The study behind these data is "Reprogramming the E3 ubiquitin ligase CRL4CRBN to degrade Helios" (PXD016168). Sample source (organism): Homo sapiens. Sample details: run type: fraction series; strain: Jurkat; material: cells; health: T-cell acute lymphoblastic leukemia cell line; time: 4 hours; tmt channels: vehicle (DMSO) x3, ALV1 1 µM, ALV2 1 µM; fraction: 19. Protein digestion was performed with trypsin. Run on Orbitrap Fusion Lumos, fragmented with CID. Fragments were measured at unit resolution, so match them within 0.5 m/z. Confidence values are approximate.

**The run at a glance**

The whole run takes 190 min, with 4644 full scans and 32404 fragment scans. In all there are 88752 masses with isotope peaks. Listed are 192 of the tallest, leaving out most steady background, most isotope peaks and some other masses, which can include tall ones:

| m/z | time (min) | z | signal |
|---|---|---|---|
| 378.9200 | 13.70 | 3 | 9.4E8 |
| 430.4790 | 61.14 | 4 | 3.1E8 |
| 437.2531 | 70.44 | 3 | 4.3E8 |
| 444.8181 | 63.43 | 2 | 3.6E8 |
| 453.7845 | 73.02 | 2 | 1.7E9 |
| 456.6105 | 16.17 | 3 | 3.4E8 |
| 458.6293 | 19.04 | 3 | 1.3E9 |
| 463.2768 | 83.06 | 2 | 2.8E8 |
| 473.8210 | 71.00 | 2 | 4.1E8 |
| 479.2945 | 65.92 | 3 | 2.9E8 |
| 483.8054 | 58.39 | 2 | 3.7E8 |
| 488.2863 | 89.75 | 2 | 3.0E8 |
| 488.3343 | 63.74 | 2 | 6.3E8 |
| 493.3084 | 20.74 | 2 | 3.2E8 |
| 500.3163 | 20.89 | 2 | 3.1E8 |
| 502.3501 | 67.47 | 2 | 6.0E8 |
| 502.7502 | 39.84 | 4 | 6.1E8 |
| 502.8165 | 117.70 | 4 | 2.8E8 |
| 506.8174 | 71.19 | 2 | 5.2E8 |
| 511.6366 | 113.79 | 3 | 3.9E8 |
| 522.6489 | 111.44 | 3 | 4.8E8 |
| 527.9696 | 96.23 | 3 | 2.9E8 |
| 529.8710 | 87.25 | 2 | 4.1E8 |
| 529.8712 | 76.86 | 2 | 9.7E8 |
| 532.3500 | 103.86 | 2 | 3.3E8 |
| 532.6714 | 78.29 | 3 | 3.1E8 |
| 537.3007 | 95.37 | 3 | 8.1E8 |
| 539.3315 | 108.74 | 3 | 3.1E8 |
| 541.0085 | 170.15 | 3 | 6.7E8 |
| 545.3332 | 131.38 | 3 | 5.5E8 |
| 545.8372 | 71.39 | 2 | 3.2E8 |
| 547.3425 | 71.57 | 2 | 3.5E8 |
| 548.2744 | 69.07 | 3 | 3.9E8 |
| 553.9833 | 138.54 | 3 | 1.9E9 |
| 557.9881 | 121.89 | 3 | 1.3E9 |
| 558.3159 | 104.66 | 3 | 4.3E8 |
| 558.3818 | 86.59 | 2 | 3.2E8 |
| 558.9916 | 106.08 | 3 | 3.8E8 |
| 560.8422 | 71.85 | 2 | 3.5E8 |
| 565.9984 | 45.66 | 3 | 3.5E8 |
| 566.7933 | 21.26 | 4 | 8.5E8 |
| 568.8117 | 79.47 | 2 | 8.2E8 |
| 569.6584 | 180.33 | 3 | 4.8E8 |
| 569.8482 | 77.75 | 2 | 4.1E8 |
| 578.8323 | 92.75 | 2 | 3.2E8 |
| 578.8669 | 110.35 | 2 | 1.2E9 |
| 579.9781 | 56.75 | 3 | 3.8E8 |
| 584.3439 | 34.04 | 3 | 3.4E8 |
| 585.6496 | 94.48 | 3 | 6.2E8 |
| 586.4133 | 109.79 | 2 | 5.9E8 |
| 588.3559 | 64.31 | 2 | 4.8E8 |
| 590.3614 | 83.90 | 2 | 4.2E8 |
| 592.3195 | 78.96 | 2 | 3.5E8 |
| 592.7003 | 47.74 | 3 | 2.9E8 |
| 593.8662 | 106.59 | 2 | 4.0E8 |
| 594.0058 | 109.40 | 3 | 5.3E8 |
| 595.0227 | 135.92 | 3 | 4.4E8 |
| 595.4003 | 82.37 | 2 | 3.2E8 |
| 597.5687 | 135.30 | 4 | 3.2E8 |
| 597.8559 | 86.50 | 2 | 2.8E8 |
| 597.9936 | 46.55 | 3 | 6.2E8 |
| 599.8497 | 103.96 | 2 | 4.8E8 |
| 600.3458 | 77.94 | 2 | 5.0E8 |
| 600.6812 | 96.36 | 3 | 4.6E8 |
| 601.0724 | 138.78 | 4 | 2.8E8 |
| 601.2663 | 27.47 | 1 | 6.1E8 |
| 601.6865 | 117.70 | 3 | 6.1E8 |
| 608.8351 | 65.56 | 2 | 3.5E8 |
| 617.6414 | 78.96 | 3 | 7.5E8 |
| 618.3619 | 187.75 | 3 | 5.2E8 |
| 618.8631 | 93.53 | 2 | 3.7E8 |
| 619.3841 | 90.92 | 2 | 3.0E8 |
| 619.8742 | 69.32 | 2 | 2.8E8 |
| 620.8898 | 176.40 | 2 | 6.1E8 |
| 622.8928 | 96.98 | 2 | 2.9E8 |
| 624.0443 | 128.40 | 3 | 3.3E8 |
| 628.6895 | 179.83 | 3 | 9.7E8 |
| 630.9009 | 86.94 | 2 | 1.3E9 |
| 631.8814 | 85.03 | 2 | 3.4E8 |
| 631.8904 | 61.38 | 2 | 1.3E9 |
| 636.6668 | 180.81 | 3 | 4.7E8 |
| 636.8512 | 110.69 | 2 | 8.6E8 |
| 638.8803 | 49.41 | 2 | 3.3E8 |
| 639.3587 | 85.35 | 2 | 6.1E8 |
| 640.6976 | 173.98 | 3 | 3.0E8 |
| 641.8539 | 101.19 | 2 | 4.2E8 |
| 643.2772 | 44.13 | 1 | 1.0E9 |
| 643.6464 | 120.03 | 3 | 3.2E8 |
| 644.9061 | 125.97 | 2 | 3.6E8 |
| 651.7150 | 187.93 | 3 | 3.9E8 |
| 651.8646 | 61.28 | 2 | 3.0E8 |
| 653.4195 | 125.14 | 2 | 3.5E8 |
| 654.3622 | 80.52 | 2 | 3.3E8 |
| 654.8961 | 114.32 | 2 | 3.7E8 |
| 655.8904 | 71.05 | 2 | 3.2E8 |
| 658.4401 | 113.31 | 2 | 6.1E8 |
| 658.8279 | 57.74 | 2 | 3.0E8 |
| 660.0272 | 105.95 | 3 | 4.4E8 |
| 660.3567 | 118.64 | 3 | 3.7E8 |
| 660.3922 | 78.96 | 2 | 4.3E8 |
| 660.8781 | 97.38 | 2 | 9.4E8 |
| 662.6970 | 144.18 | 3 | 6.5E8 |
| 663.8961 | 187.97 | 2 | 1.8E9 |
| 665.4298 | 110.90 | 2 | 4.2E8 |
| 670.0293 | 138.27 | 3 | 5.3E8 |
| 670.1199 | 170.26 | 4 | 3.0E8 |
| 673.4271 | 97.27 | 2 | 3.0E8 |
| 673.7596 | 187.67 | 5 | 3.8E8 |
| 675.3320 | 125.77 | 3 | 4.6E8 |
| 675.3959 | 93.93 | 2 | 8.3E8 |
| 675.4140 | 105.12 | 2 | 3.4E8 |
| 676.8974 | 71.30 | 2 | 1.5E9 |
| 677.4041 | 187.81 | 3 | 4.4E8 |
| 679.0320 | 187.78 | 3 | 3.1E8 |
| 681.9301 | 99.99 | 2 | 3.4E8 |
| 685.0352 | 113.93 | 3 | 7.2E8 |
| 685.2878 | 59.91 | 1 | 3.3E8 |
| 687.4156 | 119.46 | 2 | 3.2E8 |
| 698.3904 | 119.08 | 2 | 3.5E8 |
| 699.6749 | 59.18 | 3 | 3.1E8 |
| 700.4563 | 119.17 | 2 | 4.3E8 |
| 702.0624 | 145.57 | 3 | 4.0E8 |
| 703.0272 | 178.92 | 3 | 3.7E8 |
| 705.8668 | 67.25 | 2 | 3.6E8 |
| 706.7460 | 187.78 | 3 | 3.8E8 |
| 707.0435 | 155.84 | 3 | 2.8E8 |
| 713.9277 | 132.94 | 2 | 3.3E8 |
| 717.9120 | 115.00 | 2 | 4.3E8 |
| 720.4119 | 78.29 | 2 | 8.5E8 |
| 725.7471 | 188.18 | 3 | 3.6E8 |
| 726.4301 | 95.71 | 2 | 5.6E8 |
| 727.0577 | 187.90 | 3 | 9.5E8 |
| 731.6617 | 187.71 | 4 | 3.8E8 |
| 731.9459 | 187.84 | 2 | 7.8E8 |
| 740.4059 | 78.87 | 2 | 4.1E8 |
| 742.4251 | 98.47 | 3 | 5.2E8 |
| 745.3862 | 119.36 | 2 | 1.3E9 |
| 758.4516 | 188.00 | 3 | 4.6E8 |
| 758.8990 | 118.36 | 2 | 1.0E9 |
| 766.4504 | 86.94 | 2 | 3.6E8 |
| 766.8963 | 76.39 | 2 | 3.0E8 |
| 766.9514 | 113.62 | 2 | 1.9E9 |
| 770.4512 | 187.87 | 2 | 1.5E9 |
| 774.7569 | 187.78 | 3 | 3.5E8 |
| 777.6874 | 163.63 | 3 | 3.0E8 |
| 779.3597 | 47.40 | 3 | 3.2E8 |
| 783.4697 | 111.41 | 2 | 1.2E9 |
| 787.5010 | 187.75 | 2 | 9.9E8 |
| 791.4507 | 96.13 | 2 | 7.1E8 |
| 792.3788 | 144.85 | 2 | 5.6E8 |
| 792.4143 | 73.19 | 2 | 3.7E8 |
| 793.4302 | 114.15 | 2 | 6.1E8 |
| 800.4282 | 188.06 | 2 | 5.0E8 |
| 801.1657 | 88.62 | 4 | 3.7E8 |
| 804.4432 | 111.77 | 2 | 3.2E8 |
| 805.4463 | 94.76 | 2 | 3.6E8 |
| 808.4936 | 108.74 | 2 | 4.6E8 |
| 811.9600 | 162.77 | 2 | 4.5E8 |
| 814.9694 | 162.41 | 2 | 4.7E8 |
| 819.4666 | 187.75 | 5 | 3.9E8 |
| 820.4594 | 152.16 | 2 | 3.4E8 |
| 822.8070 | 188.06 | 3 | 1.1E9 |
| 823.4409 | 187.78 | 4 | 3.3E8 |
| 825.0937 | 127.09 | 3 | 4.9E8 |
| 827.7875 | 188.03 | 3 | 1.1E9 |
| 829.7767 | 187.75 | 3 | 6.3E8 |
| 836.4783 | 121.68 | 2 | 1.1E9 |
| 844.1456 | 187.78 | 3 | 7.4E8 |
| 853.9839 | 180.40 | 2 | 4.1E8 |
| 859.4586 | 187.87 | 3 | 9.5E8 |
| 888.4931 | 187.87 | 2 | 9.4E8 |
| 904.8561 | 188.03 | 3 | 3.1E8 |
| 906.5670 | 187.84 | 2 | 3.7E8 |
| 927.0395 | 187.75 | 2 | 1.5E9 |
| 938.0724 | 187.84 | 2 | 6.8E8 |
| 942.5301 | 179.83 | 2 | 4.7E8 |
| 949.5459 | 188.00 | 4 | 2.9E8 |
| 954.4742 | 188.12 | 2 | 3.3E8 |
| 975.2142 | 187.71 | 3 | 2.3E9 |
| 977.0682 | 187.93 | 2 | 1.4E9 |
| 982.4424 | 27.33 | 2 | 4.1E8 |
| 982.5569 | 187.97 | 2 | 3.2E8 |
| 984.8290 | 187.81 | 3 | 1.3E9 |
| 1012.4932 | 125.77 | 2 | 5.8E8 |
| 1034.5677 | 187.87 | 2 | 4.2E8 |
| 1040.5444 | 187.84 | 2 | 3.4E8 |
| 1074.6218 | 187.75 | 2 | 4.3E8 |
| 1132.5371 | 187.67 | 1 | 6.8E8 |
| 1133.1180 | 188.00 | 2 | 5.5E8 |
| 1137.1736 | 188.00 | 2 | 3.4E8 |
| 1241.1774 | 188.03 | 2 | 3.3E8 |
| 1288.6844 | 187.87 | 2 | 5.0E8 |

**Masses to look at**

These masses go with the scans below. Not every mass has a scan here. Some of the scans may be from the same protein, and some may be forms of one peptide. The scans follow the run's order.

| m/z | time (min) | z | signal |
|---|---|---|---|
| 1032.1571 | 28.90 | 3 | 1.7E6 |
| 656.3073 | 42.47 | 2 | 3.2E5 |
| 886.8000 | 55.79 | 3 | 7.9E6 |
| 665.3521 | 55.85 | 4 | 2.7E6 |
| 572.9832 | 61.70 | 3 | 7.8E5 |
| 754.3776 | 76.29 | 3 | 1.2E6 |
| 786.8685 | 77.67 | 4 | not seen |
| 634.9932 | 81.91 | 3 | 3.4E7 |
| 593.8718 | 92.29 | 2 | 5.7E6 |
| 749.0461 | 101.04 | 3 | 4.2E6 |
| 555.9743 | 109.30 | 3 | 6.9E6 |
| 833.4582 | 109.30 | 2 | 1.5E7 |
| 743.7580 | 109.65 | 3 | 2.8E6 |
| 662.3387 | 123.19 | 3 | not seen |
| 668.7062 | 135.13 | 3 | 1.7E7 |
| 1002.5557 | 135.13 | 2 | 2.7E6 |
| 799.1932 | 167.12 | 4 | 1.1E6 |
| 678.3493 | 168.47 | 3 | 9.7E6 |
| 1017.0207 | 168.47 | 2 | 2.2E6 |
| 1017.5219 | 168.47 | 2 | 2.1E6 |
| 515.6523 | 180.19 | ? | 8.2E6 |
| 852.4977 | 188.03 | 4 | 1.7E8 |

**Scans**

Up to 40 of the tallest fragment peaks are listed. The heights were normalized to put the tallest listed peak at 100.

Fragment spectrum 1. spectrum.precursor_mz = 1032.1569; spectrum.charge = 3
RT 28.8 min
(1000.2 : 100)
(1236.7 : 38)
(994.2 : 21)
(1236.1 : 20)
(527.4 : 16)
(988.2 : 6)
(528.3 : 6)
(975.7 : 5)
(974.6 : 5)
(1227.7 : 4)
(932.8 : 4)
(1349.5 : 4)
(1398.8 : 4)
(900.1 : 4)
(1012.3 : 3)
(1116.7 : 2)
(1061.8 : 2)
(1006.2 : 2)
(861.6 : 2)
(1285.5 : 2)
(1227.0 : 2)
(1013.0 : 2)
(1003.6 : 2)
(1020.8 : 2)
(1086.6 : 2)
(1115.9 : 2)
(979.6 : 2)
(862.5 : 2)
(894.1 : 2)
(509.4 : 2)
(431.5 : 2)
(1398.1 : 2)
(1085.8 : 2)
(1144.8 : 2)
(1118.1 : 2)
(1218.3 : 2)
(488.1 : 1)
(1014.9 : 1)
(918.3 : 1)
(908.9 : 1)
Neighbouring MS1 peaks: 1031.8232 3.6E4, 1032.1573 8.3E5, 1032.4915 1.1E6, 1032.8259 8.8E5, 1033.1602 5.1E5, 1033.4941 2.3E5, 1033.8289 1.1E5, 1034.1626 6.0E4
Peak identities:
527.4	y5
528.3	y5 M+1
974.6	b7
1003.6	y23-H2O^2
1086.6	y11-NH3
1227.7	y27-H2O^2
1236.1	b26-H3PO4^2
1236.7	y27^2
1349.5	y29^2
Top candidate: [TMT6plex]-APPQTHLPSGASSGTGSASATHGGGS[Phospho]PPGTR, probability 45%; or [TMT6plex]-APPQTHLPSGASSGTGS[Phospho]ASATHGGGSPPGTR, probability 5%; or [TMT6plex]-APPQTHLPSGASSGTGSAS[Phospho]ATHGGGSPPGTR, probability 5%; or [TMT6plex]-APPQTHLPS[Phospho]GASSGTGSASATHGGGSPPGTR, probability 5%
The doubt is over which residue is modified.
Protein: Large proline-rich protein BAG6 (BAG6, P46379), if the peptide is right

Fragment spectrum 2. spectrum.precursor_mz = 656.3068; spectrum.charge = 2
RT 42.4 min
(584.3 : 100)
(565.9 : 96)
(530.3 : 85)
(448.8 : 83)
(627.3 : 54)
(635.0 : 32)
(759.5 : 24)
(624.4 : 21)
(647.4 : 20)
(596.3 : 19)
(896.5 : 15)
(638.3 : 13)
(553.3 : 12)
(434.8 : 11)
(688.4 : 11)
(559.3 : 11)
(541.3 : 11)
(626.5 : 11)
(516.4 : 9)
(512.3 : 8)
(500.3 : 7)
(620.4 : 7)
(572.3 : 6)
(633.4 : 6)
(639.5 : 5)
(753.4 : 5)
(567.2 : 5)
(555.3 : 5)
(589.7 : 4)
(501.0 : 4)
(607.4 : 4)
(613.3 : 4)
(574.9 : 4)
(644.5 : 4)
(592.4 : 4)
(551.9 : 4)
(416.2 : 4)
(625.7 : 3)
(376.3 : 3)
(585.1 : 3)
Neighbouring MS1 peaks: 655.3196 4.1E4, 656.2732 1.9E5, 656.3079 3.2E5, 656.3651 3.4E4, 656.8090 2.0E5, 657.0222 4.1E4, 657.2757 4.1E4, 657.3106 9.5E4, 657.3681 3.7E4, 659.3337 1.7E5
Peak identities:
434.8	y7^2
448.8	b6^2
530.3	b7^2
541.3	b3-H2O
553.3	y4
559.3	b3
565.9	b8^2
624.4	y5
647.4	parent-H2O^2
688.4	b4
753.4	y6
759.5	b5
896.5	b6
Top candidate: [TMT6plex]-DVDEAHYAY, probability 99%
Protein: Transcription elongation factor SPT6 (SUPT6H, Q7KZ85)

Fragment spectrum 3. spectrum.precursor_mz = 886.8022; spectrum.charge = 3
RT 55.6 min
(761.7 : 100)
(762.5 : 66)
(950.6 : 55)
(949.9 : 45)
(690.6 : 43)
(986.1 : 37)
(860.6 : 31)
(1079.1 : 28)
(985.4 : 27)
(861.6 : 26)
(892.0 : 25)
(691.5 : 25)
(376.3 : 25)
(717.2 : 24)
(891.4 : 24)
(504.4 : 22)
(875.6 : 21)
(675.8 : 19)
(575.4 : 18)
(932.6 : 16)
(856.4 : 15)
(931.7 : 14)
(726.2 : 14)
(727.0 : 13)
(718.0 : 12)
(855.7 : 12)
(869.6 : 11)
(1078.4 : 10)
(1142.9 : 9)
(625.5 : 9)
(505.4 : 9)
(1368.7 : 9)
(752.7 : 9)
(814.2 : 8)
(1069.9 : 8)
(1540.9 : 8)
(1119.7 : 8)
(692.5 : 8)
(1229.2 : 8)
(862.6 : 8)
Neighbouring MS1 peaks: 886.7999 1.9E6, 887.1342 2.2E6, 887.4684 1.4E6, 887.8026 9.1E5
Peak identities:
376.3	y1
504.4	y2
505.4	y2 M+1
575.4	y3
690.6	y4
691.5	y4 M+1
726.2	b13-H2O^2
761.7	y5
814.2	b15^2
855.7	b16-H2O^2
860.6	y6
892.0	y16^2
931.7	y7
949.9	b18^2
985.4	b19^2
1078.4	b21^2
1119.7	y9
Top candidate: [TMT6plex]-GTTTNATSTTTTTASTAVADAQK[TMT6plex], probability 90%
Protein: SAP30-binding protein (SAP30BP, Q9UHR5)

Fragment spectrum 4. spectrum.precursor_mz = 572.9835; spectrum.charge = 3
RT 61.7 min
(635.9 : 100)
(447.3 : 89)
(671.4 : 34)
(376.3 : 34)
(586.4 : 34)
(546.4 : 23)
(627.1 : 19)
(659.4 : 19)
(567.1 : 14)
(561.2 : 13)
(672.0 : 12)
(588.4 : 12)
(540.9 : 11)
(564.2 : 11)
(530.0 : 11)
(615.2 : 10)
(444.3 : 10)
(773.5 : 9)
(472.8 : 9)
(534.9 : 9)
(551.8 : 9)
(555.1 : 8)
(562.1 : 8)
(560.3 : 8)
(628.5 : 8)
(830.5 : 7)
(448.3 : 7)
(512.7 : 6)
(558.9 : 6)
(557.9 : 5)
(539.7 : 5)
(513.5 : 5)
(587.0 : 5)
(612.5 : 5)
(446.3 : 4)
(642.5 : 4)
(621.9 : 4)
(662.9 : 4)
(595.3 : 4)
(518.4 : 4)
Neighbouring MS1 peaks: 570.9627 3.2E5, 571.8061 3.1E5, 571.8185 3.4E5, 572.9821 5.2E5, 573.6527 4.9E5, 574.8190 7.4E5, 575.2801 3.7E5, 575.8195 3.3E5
Peak identities:
376.3	y1
444.3	y6^2
447.3	y2
448.3	y2 M+1
472.8	y7^2
512.7	b8-H2O^2
530.0	y8^2
546.4	y3
560.3	b3
567.1	parent-H2O^3
586.4	b9^2
635.9	b10^2
659.4	b4
671.4	b11^2
773.5	b5 or y5-NH3
830.5	b6
Top candidate: [TMT6plex]-AC[Carbamidomethyl]VVNGPDEVAK[TMT6plex], probability 99%
Protein: Isoform 2 of F-box only protein 38 (FBXO38, Q6PIJ6-2)

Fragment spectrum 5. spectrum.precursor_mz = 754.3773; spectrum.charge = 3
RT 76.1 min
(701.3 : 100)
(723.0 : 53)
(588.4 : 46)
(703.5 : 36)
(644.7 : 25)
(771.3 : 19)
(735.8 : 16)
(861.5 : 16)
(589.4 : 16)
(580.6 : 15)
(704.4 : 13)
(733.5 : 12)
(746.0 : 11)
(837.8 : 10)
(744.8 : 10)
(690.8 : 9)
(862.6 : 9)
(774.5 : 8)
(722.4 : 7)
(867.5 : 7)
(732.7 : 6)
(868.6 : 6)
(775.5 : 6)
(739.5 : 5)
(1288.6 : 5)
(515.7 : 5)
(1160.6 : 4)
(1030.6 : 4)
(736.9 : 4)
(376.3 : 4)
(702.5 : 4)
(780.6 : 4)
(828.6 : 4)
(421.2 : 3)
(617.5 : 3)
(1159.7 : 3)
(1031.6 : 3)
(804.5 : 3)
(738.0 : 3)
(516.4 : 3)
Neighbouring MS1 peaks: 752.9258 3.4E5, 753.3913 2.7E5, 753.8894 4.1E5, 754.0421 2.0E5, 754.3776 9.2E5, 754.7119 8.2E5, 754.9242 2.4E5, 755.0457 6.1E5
Peak identities:
376.3	y1
580.6	b7^2
588.4	y3
589.4	y3 M+1
644.7	b8^2
701.3	b9^2
703.5	y4
704.4	y4 M+1
722.4	b4-NH3
739.5	b4
744.8	b10^2
774.5	y5
828.6	b12-H2O^2
837.8	b12^2
861.5	y6
862.6	y6 M+1
867.5	b5
1030.6	b6
1031.6	b6 M+1
1159.7	b7
Top candidate: [TMT6plex]-M[Oxidation]QAYQYEQISADPDK[TMT6plex], probability 99%
Protein: Transcription elongation factor SPT6 (SUPT6H, Q7KZ85)

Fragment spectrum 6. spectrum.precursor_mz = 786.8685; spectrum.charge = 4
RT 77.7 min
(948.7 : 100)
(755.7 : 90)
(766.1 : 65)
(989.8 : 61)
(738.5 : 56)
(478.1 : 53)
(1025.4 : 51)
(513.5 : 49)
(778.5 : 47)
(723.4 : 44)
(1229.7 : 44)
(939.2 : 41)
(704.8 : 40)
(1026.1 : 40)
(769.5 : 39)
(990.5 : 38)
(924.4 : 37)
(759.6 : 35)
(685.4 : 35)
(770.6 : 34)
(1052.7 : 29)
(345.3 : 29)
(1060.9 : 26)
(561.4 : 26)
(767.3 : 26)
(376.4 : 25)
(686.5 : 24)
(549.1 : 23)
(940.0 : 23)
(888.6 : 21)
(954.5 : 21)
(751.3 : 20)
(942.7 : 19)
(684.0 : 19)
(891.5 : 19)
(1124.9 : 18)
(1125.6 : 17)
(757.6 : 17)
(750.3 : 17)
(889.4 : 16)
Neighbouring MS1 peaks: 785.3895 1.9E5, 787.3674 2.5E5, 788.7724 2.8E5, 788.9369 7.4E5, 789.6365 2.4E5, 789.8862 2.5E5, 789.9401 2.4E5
Peak identities:
684.0	y17^3
685.4	b3
750.3	y20^3
888.6	y14^2
889.4	y7
939.2	y15^2
954.5	b6
989.8	y16^2
1025.4	y17^2 or b7
1060.9	y18^2
1124.9	y20^2
Top candidate: [TMT6plex]-YYEVLGAAATTDYNNNHEGREEDQR, probability 90%
Protein: Large proline-rich protein BAG6 (BAG6, P46379)

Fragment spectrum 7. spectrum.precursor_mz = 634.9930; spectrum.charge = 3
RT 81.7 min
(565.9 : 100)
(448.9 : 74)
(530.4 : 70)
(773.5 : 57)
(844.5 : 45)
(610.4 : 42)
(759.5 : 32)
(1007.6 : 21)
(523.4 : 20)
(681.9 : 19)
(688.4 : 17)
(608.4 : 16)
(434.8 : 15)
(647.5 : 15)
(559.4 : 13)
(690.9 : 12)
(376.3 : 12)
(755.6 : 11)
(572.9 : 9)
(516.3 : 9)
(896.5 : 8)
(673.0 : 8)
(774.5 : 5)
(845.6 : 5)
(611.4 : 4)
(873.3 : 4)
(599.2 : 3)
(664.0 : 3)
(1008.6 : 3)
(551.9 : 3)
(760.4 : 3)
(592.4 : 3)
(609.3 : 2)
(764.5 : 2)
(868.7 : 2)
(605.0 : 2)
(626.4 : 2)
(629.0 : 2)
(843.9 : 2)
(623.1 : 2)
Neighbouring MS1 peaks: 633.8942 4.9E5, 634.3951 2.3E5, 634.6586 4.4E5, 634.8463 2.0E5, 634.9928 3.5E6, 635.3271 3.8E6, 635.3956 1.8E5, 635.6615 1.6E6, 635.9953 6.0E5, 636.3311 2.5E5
Against scan 2, this peptide measures about 591.36 Da heavier. Shared peaks include that scan's b3, b4, b5, b6, b6^2, b7^2 and b8^2.
Peak identities:
376.3	y1
448.9	b6^2
523.4	y2
530.4	b7^2
559.4	b3
565.9	b8^2
572.9	y7^2
592.4	y3-H2O
608.4	y8^2
610.4	y3
611.4	y3 M+1
629.0	parent-H2O^3
647.5	b9^2
664.0	y9-H2O^2
673.0	y9^2
681.9	b10-H2O^2
688.4	b4
690.9	b10^2
755.6	b11-H2O^2 or y4-H2O
759.5	b5
760.4	b5 M+1
764.5	b11^2
773.5	y4
774.5	y4 M+1
844.5	y5
845.6	y5 M+1
896.5	b6
1007.6	y6
1008.6	y6 M+1
Top candidate: [TMT6plex]-DVDEAHYAYSFK[TMT6plex], probability 99%
Protein: Transcription elongation factor SPT6 (SUPT6H, Q7KZ85)

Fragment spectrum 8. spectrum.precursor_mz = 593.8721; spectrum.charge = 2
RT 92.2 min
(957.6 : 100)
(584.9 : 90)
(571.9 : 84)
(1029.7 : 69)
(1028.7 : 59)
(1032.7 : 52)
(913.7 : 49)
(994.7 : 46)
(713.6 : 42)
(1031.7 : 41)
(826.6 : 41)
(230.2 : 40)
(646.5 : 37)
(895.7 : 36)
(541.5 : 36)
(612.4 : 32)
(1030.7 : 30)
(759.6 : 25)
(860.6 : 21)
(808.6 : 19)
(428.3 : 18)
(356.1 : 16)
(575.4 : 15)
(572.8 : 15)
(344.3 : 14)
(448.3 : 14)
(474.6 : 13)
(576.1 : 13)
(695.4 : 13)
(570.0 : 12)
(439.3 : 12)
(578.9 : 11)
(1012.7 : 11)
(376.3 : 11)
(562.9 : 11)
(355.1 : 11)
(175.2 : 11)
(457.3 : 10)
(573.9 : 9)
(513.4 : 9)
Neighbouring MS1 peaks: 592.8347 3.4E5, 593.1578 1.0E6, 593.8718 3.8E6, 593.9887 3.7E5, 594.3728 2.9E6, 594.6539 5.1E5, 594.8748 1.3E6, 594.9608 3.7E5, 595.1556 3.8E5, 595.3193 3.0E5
Peak identities:
175.2	y1
344.3	y3-NH3
428.3	b2
457.3	y4-NH3
474.6	y4
513.4	a3
541.5	b3
575.4	y5
584.9	parent-H2O^2
612.4	b4
646.5	y6
695.4	b5-H2O
713.6	b5
759.6	y7
808.6	b6-H2O
826.6	b6
860.6	y8
895.7	b7-H2O
913.7	b7
994.7	b8-H2O
1012.7	b8
Top candidate: [TMT6plex]-PTLATLSVR, probability 99%
Protein: Nischarin (NISCH, Q9Y2I1)

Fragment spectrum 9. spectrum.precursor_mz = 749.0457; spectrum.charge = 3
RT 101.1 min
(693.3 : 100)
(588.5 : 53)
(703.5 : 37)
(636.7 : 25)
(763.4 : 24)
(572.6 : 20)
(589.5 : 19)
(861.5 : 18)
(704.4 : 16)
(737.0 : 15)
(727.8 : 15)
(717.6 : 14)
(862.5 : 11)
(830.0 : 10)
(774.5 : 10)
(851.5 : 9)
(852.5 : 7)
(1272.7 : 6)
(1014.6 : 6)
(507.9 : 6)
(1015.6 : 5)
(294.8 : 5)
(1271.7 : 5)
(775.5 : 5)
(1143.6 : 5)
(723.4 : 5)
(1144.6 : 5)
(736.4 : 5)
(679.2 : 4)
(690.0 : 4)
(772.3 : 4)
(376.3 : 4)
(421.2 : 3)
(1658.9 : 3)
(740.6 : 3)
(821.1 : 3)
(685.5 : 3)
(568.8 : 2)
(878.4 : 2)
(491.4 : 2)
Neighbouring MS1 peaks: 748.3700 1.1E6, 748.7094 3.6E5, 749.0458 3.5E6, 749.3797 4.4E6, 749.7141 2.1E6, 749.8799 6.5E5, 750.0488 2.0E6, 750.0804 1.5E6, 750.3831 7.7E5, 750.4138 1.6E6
Compared with scan 5, the neutral mass is about 15.99 Da lighter. Shared peaks include that scan's y1, y3, y4, y5 and y6. Shifted by that mass, divided by the ion's charge: scan 5's b4 to 723.4, b5 to 851.5, b6 to 1014.6, b7 to 1143.6, b7^2 to 572.6.
Peak identities:
294.8	y3^2
376.3	y1
491.4	y2
507.9	b6^2
572.6	b7^2
588.5	y3
589.5	y3 M+1
636.7	b8^2
685.5	y4-H2O
693.3	b9^2
703.5	y4
704.4	y4 M+1
723.4	b4
727.8	b10-H2O^2
736.4	b10^2
763.4	b11-H2O^2 or b11-NH3^2
774.5	y5
775.5	y5 M+1
851.5	b5
861.5	y6
862.5	y6 M+1
1014.6	b6
1143.6	b7
1271.7	b8
Top candidate: [TMT6plex]-MQAYQYEQISADPDK[TMT6plex], probability 99%
Protein: Transcription elongation factor SPT6 (SUPT6H, Q7KZ85)

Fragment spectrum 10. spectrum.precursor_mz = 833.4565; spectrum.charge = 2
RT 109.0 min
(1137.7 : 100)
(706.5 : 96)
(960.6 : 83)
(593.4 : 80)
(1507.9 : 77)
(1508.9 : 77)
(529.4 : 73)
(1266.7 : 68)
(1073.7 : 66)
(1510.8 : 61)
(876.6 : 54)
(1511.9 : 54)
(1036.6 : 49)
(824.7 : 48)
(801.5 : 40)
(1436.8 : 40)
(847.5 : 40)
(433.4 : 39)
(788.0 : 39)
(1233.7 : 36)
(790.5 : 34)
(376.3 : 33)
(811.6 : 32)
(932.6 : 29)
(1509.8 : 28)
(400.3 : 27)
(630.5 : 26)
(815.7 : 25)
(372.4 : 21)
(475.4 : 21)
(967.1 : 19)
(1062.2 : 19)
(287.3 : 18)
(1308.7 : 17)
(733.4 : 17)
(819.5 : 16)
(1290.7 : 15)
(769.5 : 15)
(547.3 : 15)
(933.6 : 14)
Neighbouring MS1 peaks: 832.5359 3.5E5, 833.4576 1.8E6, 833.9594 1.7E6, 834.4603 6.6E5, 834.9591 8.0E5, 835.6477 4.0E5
Peak identities:
287.3	b1
372.4	a2
376.3	y1
400.3	b2
433.4	y2
529.4	b3
593.4	y3
630.5	b4
706.5	y4
790.5	b5
819.5	y5
824.7	parent-H2O^2
847.5	b6
876.6	y6
932.6	a7
960.6	b7
1036.6	y7
1073.7	b8
1137.7	y8
1233.7	b9
1266.7	y9
1290.7	b10
Top candidate: [TMT6plex]-GIETC[Carbamidomethyl]GILC[Carbamidomethyl]GK[TMT6plex], probability 99%
Protein: AMSH-like protease (STAMBPL1, Q96FJ0)

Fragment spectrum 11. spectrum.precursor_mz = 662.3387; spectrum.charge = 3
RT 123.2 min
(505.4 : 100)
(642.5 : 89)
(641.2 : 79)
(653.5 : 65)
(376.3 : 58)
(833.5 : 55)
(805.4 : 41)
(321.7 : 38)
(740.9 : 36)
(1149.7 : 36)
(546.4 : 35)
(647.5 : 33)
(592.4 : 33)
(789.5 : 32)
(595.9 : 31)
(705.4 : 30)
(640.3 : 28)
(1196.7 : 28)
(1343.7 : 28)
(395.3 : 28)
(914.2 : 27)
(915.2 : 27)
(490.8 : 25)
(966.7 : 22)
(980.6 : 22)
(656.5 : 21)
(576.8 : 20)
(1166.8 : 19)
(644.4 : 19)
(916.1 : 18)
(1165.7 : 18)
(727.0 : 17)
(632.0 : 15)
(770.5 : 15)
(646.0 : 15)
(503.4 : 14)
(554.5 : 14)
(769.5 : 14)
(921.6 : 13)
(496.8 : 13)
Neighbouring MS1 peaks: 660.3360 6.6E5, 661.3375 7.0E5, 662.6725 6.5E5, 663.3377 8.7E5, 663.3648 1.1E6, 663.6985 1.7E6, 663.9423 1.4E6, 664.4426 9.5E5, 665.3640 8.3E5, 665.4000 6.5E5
Peak identities:
321.7	y3^2
376.3	y1
395.3	y4^2
490.8	b6^2
503.4	y6^2
505.4	y2
576.8	y7^2
592.4	b3
632.0	y8-H2O^2
641.2	y8^2
642.5	y3
656.5	parent-H2O^3
705.4	b4
740.9	b10^2
789.5	y4
805.4	b11^2
833.5	b5
980.6	b6
1196.7	b8
1343.7	b9
Top candidate: [TMT6plex]-C[Carbamidomethyl]AMLQFSEFHEK[TMT6plex], probability 99%
Protein: Dual E2 ubiquitin-conjugating enzyme/E3 ubiquitin-protein ligase BIRC6 (BIRC6, Q9NR09)

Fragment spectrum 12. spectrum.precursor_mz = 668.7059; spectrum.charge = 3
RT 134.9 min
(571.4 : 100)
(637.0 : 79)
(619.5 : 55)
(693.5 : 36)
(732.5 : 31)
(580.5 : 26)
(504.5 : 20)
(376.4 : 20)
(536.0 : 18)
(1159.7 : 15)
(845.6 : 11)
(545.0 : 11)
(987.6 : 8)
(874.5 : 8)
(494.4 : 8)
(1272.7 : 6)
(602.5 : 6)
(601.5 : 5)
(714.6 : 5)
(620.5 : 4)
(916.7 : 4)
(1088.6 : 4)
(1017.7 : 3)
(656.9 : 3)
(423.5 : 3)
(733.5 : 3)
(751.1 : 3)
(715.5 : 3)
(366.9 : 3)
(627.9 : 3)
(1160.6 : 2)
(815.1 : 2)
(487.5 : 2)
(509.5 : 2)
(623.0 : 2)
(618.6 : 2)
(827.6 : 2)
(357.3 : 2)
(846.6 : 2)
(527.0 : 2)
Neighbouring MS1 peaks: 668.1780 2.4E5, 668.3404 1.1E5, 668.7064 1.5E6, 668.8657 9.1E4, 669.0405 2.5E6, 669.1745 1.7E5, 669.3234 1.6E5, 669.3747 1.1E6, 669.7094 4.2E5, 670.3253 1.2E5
Peak identities:
366.9	y4^2
376.4	y1
423.5	y5^2
487.5	y2-NH3
494.4	b8^2
504.5	y2
509.5	y7^2
536.0	b9-H2O^2
545.0	b9^2
571.4	b10-H2O^2
580.5	b10^2
601.5	y3-H2O
602.5	y3-NH3
619.5	y3
620.5	y3 M+1
637.0	b11^2
693.5	b12^2
714.6	y4-H2O
732.5	y4
733.5	y4 M+1
751.1	b13^2
815.1	b14^2
845.6	y5
846.6	y5 M+1
874.5	b7
916.7	y6
987.6	b8
1017.7	y7
1088.6	b9
1159.7	b10
1160.6	b10 M+1
1272.7	b11
Top candidate: [TMT6plex]-GTEGDGQITAILDQK[TMT6plex], probability 99%
Protein: Isoform 3 of Protein RUFY3 (RUFY3, Q7L099-3) (or a close relative)

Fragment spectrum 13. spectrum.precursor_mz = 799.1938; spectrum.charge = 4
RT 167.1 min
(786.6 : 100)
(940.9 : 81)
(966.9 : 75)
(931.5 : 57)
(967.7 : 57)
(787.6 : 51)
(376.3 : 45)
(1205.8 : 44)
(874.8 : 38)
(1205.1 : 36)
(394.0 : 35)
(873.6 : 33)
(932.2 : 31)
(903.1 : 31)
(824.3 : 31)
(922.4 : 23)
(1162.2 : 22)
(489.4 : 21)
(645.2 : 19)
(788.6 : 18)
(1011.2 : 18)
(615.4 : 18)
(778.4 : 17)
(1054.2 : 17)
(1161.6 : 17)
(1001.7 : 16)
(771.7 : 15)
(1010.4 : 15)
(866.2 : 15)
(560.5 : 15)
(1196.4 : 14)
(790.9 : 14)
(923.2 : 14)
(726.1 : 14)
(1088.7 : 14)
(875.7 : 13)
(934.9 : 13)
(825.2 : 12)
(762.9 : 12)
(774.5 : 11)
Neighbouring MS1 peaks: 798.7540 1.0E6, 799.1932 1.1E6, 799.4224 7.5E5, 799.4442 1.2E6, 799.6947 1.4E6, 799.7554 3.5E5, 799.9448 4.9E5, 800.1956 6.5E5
Peak identities:
376.3	y1
394.0	y5^2
489.4	y2
560.5	y3
774.5	y13^2
786.6	y5
787.6	y5 M+1
790.9	y21^3
824.3	b14^2 or b6
873.6	y6
874.8	b15^2
931.5	b16^2
934.9	y16^2
966.9	b17^2
1001.7	y7
1010.4	b18^2
1088.7	y8
1161.6	b21^2
1205.1	b22^2
Top candidate: [TMT6plex]-NAQAPLALTESHLATLASSSQSPEAIK[TMT6plex], probability 99%
Protein: Dual E2 ubiquitin-conjugating enzyme/E3 ubiquitin-protein ligase BIRC6 (BIRC6, Q9NR09)

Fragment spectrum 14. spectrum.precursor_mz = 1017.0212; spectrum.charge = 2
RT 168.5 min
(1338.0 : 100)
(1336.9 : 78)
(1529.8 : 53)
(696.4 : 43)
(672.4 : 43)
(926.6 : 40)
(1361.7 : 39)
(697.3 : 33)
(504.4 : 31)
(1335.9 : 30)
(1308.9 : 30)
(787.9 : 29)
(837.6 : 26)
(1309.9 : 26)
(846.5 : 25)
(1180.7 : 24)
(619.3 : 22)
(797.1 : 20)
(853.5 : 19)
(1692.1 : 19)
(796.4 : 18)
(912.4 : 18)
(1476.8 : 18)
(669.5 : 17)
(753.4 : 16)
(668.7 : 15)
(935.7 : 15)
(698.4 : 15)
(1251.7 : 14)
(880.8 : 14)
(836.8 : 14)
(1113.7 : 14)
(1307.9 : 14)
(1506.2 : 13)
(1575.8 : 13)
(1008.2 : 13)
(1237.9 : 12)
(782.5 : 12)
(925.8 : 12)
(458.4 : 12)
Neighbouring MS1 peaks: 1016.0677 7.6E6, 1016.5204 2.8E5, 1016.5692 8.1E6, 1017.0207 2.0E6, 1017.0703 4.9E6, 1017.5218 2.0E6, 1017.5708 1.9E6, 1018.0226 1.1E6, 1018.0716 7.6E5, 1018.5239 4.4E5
Peak identities:
458.4	b2
504.4	y2
619.3	y3
672.4	b4
782.5	y4
853.5	y5
1008.2	parent-H2O^2
1113.7	y7
1180.7	b8
1251.7	b9
1361.7	y9
1476.8	y10
1529.8	b11
1575.8	y11
Top candidate: [TMT6plex]-VEVDTFMEAYDQK[TMT6plex], probability 99%
Protein: Ribosomal RNA-processing protein 7 homolog A (RRP7A, Q9Y3A4)

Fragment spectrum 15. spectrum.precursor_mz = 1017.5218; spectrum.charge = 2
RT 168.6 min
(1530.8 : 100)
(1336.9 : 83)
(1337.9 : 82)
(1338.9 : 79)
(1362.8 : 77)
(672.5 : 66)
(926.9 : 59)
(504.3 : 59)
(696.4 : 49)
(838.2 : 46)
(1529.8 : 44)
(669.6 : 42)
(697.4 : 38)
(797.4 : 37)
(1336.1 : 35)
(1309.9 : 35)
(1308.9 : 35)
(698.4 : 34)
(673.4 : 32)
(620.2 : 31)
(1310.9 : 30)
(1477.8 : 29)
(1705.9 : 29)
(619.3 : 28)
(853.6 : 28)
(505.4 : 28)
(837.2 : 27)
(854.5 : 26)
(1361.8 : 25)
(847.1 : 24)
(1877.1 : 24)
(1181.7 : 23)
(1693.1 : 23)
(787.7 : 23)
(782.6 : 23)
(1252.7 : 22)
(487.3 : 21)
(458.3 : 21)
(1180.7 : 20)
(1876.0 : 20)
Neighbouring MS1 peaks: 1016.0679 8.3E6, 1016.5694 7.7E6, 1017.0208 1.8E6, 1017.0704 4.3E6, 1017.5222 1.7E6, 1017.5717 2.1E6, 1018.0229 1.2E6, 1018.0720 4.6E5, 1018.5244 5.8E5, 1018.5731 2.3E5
Peak identities:
458.3	b2
487.3	y2-NH3
504.3	y2
619.3	y3
672.5	b4
673.4	b4 M+1
782.6	y4
853.6	y5
1180.7	b8
1361.8	y9
1529.8	b11
Top candidate: [TMT6plex]-VEVDTFMEAYDQK[TMT6plex] at M+1, probability 99%
Protein: Ribosomal RNA-processing protein 7 homolog A (RRP7A, Q9Y3A4)

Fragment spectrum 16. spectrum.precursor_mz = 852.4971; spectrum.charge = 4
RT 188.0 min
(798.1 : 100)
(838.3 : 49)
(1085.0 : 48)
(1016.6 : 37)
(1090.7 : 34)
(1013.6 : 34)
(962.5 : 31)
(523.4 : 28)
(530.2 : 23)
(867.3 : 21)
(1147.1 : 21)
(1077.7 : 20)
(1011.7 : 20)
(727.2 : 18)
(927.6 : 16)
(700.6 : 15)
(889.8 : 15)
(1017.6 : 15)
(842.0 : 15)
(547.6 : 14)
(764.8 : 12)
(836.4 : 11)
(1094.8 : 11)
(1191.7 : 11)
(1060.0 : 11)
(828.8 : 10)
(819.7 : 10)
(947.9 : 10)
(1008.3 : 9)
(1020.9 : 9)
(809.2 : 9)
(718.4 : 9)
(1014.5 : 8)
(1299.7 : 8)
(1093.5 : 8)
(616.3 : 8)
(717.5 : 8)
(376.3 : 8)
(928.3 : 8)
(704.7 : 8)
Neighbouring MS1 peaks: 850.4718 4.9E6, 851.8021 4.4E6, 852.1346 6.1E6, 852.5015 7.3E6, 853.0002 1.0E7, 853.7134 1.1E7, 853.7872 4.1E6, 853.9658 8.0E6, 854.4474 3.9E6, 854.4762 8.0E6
Peak identities:
376.3	y1
523.4	y2
547.6	y7^2
616.3	b4
717.5	b5
727.2	y14^3
764.8	y15^3
798.1	y16^3
836.4	y17^3
838.3	y12^2
867.3	b12^2
962.5	b22^3
1016.6	b8 or y13^2
1093.5	y7
1147.1	y15^2
Top candidate: [TMT6plex]-ALAMTALDVIFK[TMT6plex]PELLEGIREDFK[TMT6plex], probability 90%
Protein: Xaa-Arg dipeptidase (PM20D2, Q8IYS1)

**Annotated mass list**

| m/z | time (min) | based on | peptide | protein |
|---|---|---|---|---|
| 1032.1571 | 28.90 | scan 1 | [TMT6plex]-APPQTHLPSGASSGTGSASATHGGGS[Phospho]PPGTR (only a guess) | BAG6, if the peptide is right |
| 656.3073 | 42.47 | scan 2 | [TMT6plex]-DVDEAHYAY | SUPT6H |
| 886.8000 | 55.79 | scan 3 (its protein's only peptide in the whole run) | [TMT6plex]-GTTTNATSTTTTTASTAVADAQK[TMT6plex] | SAP30BP (rests on one peptide) |
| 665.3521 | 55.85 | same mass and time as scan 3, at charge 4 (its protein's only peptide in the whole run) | [TMT6plex]-GTTTNATSTTTTTASTAVADAQK[TMT6plex] | SAP30BP (rests on one peptide) |
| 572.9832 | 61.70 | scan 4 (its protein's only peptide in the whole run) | [TMT6plex]-AC[Carbamidomethyl]VVNGPDEVAK[TMT6plex] | FBXO38 (rests on one peptide) |
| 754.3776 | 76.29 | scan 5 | [TMT6plex]-M[Oxidation]QAYQYEQISADPDK[TMT6plex] | SUPT6H |
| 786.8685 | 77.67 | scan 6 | [TMT6plex]-YYEVLGAAATTDYNNNHEGREEDQR | BAG6 |
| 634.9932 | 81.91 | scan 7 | [TMT6plex]-DVDEAHYAYSFK[TMT6plex] | SUPT6H |
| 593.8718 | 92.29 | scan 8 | [TMT6plex]-PTLATLSVR | NISCH |
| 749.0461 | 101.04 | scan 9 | [TMT6plex]-MQAYQYEQISADPDK[TMT6plex] | SUPT6H |
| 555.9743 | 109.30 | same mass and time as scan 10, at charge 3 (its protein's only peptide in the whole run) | [TMT6plex]-GIETC[Carbamidomethyl]GILC[Carbamidomethyl]GK[TMT6plex] | STAMBPL1 (rests on one peptide) |
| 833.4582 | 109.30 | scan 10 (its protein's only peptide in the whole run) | [TMT6plex]-GIETC[Carbamidomethyl]GILC[Carbamidomethyl]GK[TMT6plex] | STAMBPL1 (rests on one peptide) |
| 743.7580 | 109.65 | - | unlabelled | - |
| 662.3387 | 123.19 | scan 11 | [TMT6plex]-C[Carbamidomethyl]AMLQFSEFHEK[TMT6plex] | BIRC6 |
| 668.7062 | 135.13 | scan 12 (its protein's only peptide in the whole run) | [TMT6plex]-GTEGDGQITAILDQK[TMT6plex] | RUFY3 (or a close relative) (rests on one peptide) |
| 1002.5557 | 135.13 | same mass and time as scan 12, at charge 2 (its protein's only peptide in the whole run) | [TMT6plex]-GTEGDGQITAILDQK[TMT6plex] | RUFY3 (or a close relative) (rests on one peptide) |
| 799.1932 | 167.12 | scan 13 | [TMT6plex]-NAQAPLALTESHLATLASSSQSPEAIK[TMT6plex] | BIRC6 |
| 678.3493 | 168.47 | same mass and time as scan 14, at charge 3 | [TMT6plex]-VEVDTFMEAYDQK[TMT6plex] | RRP7A |
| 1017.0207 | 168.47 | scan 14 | [TMT6plex]-VEVDTFMEAYDQK[TMT6plex] | RRP7A |
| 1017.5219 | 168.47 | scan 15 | [TMT6plex]-VEVDTFMEAYDQK[TMT6plex] at M+1 | RRP7A |
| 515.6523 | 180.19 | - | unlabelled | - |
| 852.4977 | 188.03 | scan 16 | [TMT6plex]-ALAMTALDVIFK[TMT6plex]PELLEGIREDFK[TMT6plex] | PM20D2 |

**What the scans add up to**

- Scans 2, 5, 7 and 9: 3 peptides of Transcription elongation factor SPT6 (SUPT6H, Q7KZ85). These scans cover residues 420-434 and 627-638 of its 1726 residues.
- Scans 11 and 13: 2 peptides of Dual E2 ubiquitin-conjugating enzyme/E3 ubiquitin-protein ligase BIRC6 (BIRC6, Q9NR09). These scans cover residues 1319-1330 and 3598-3624 of its 4857 residues.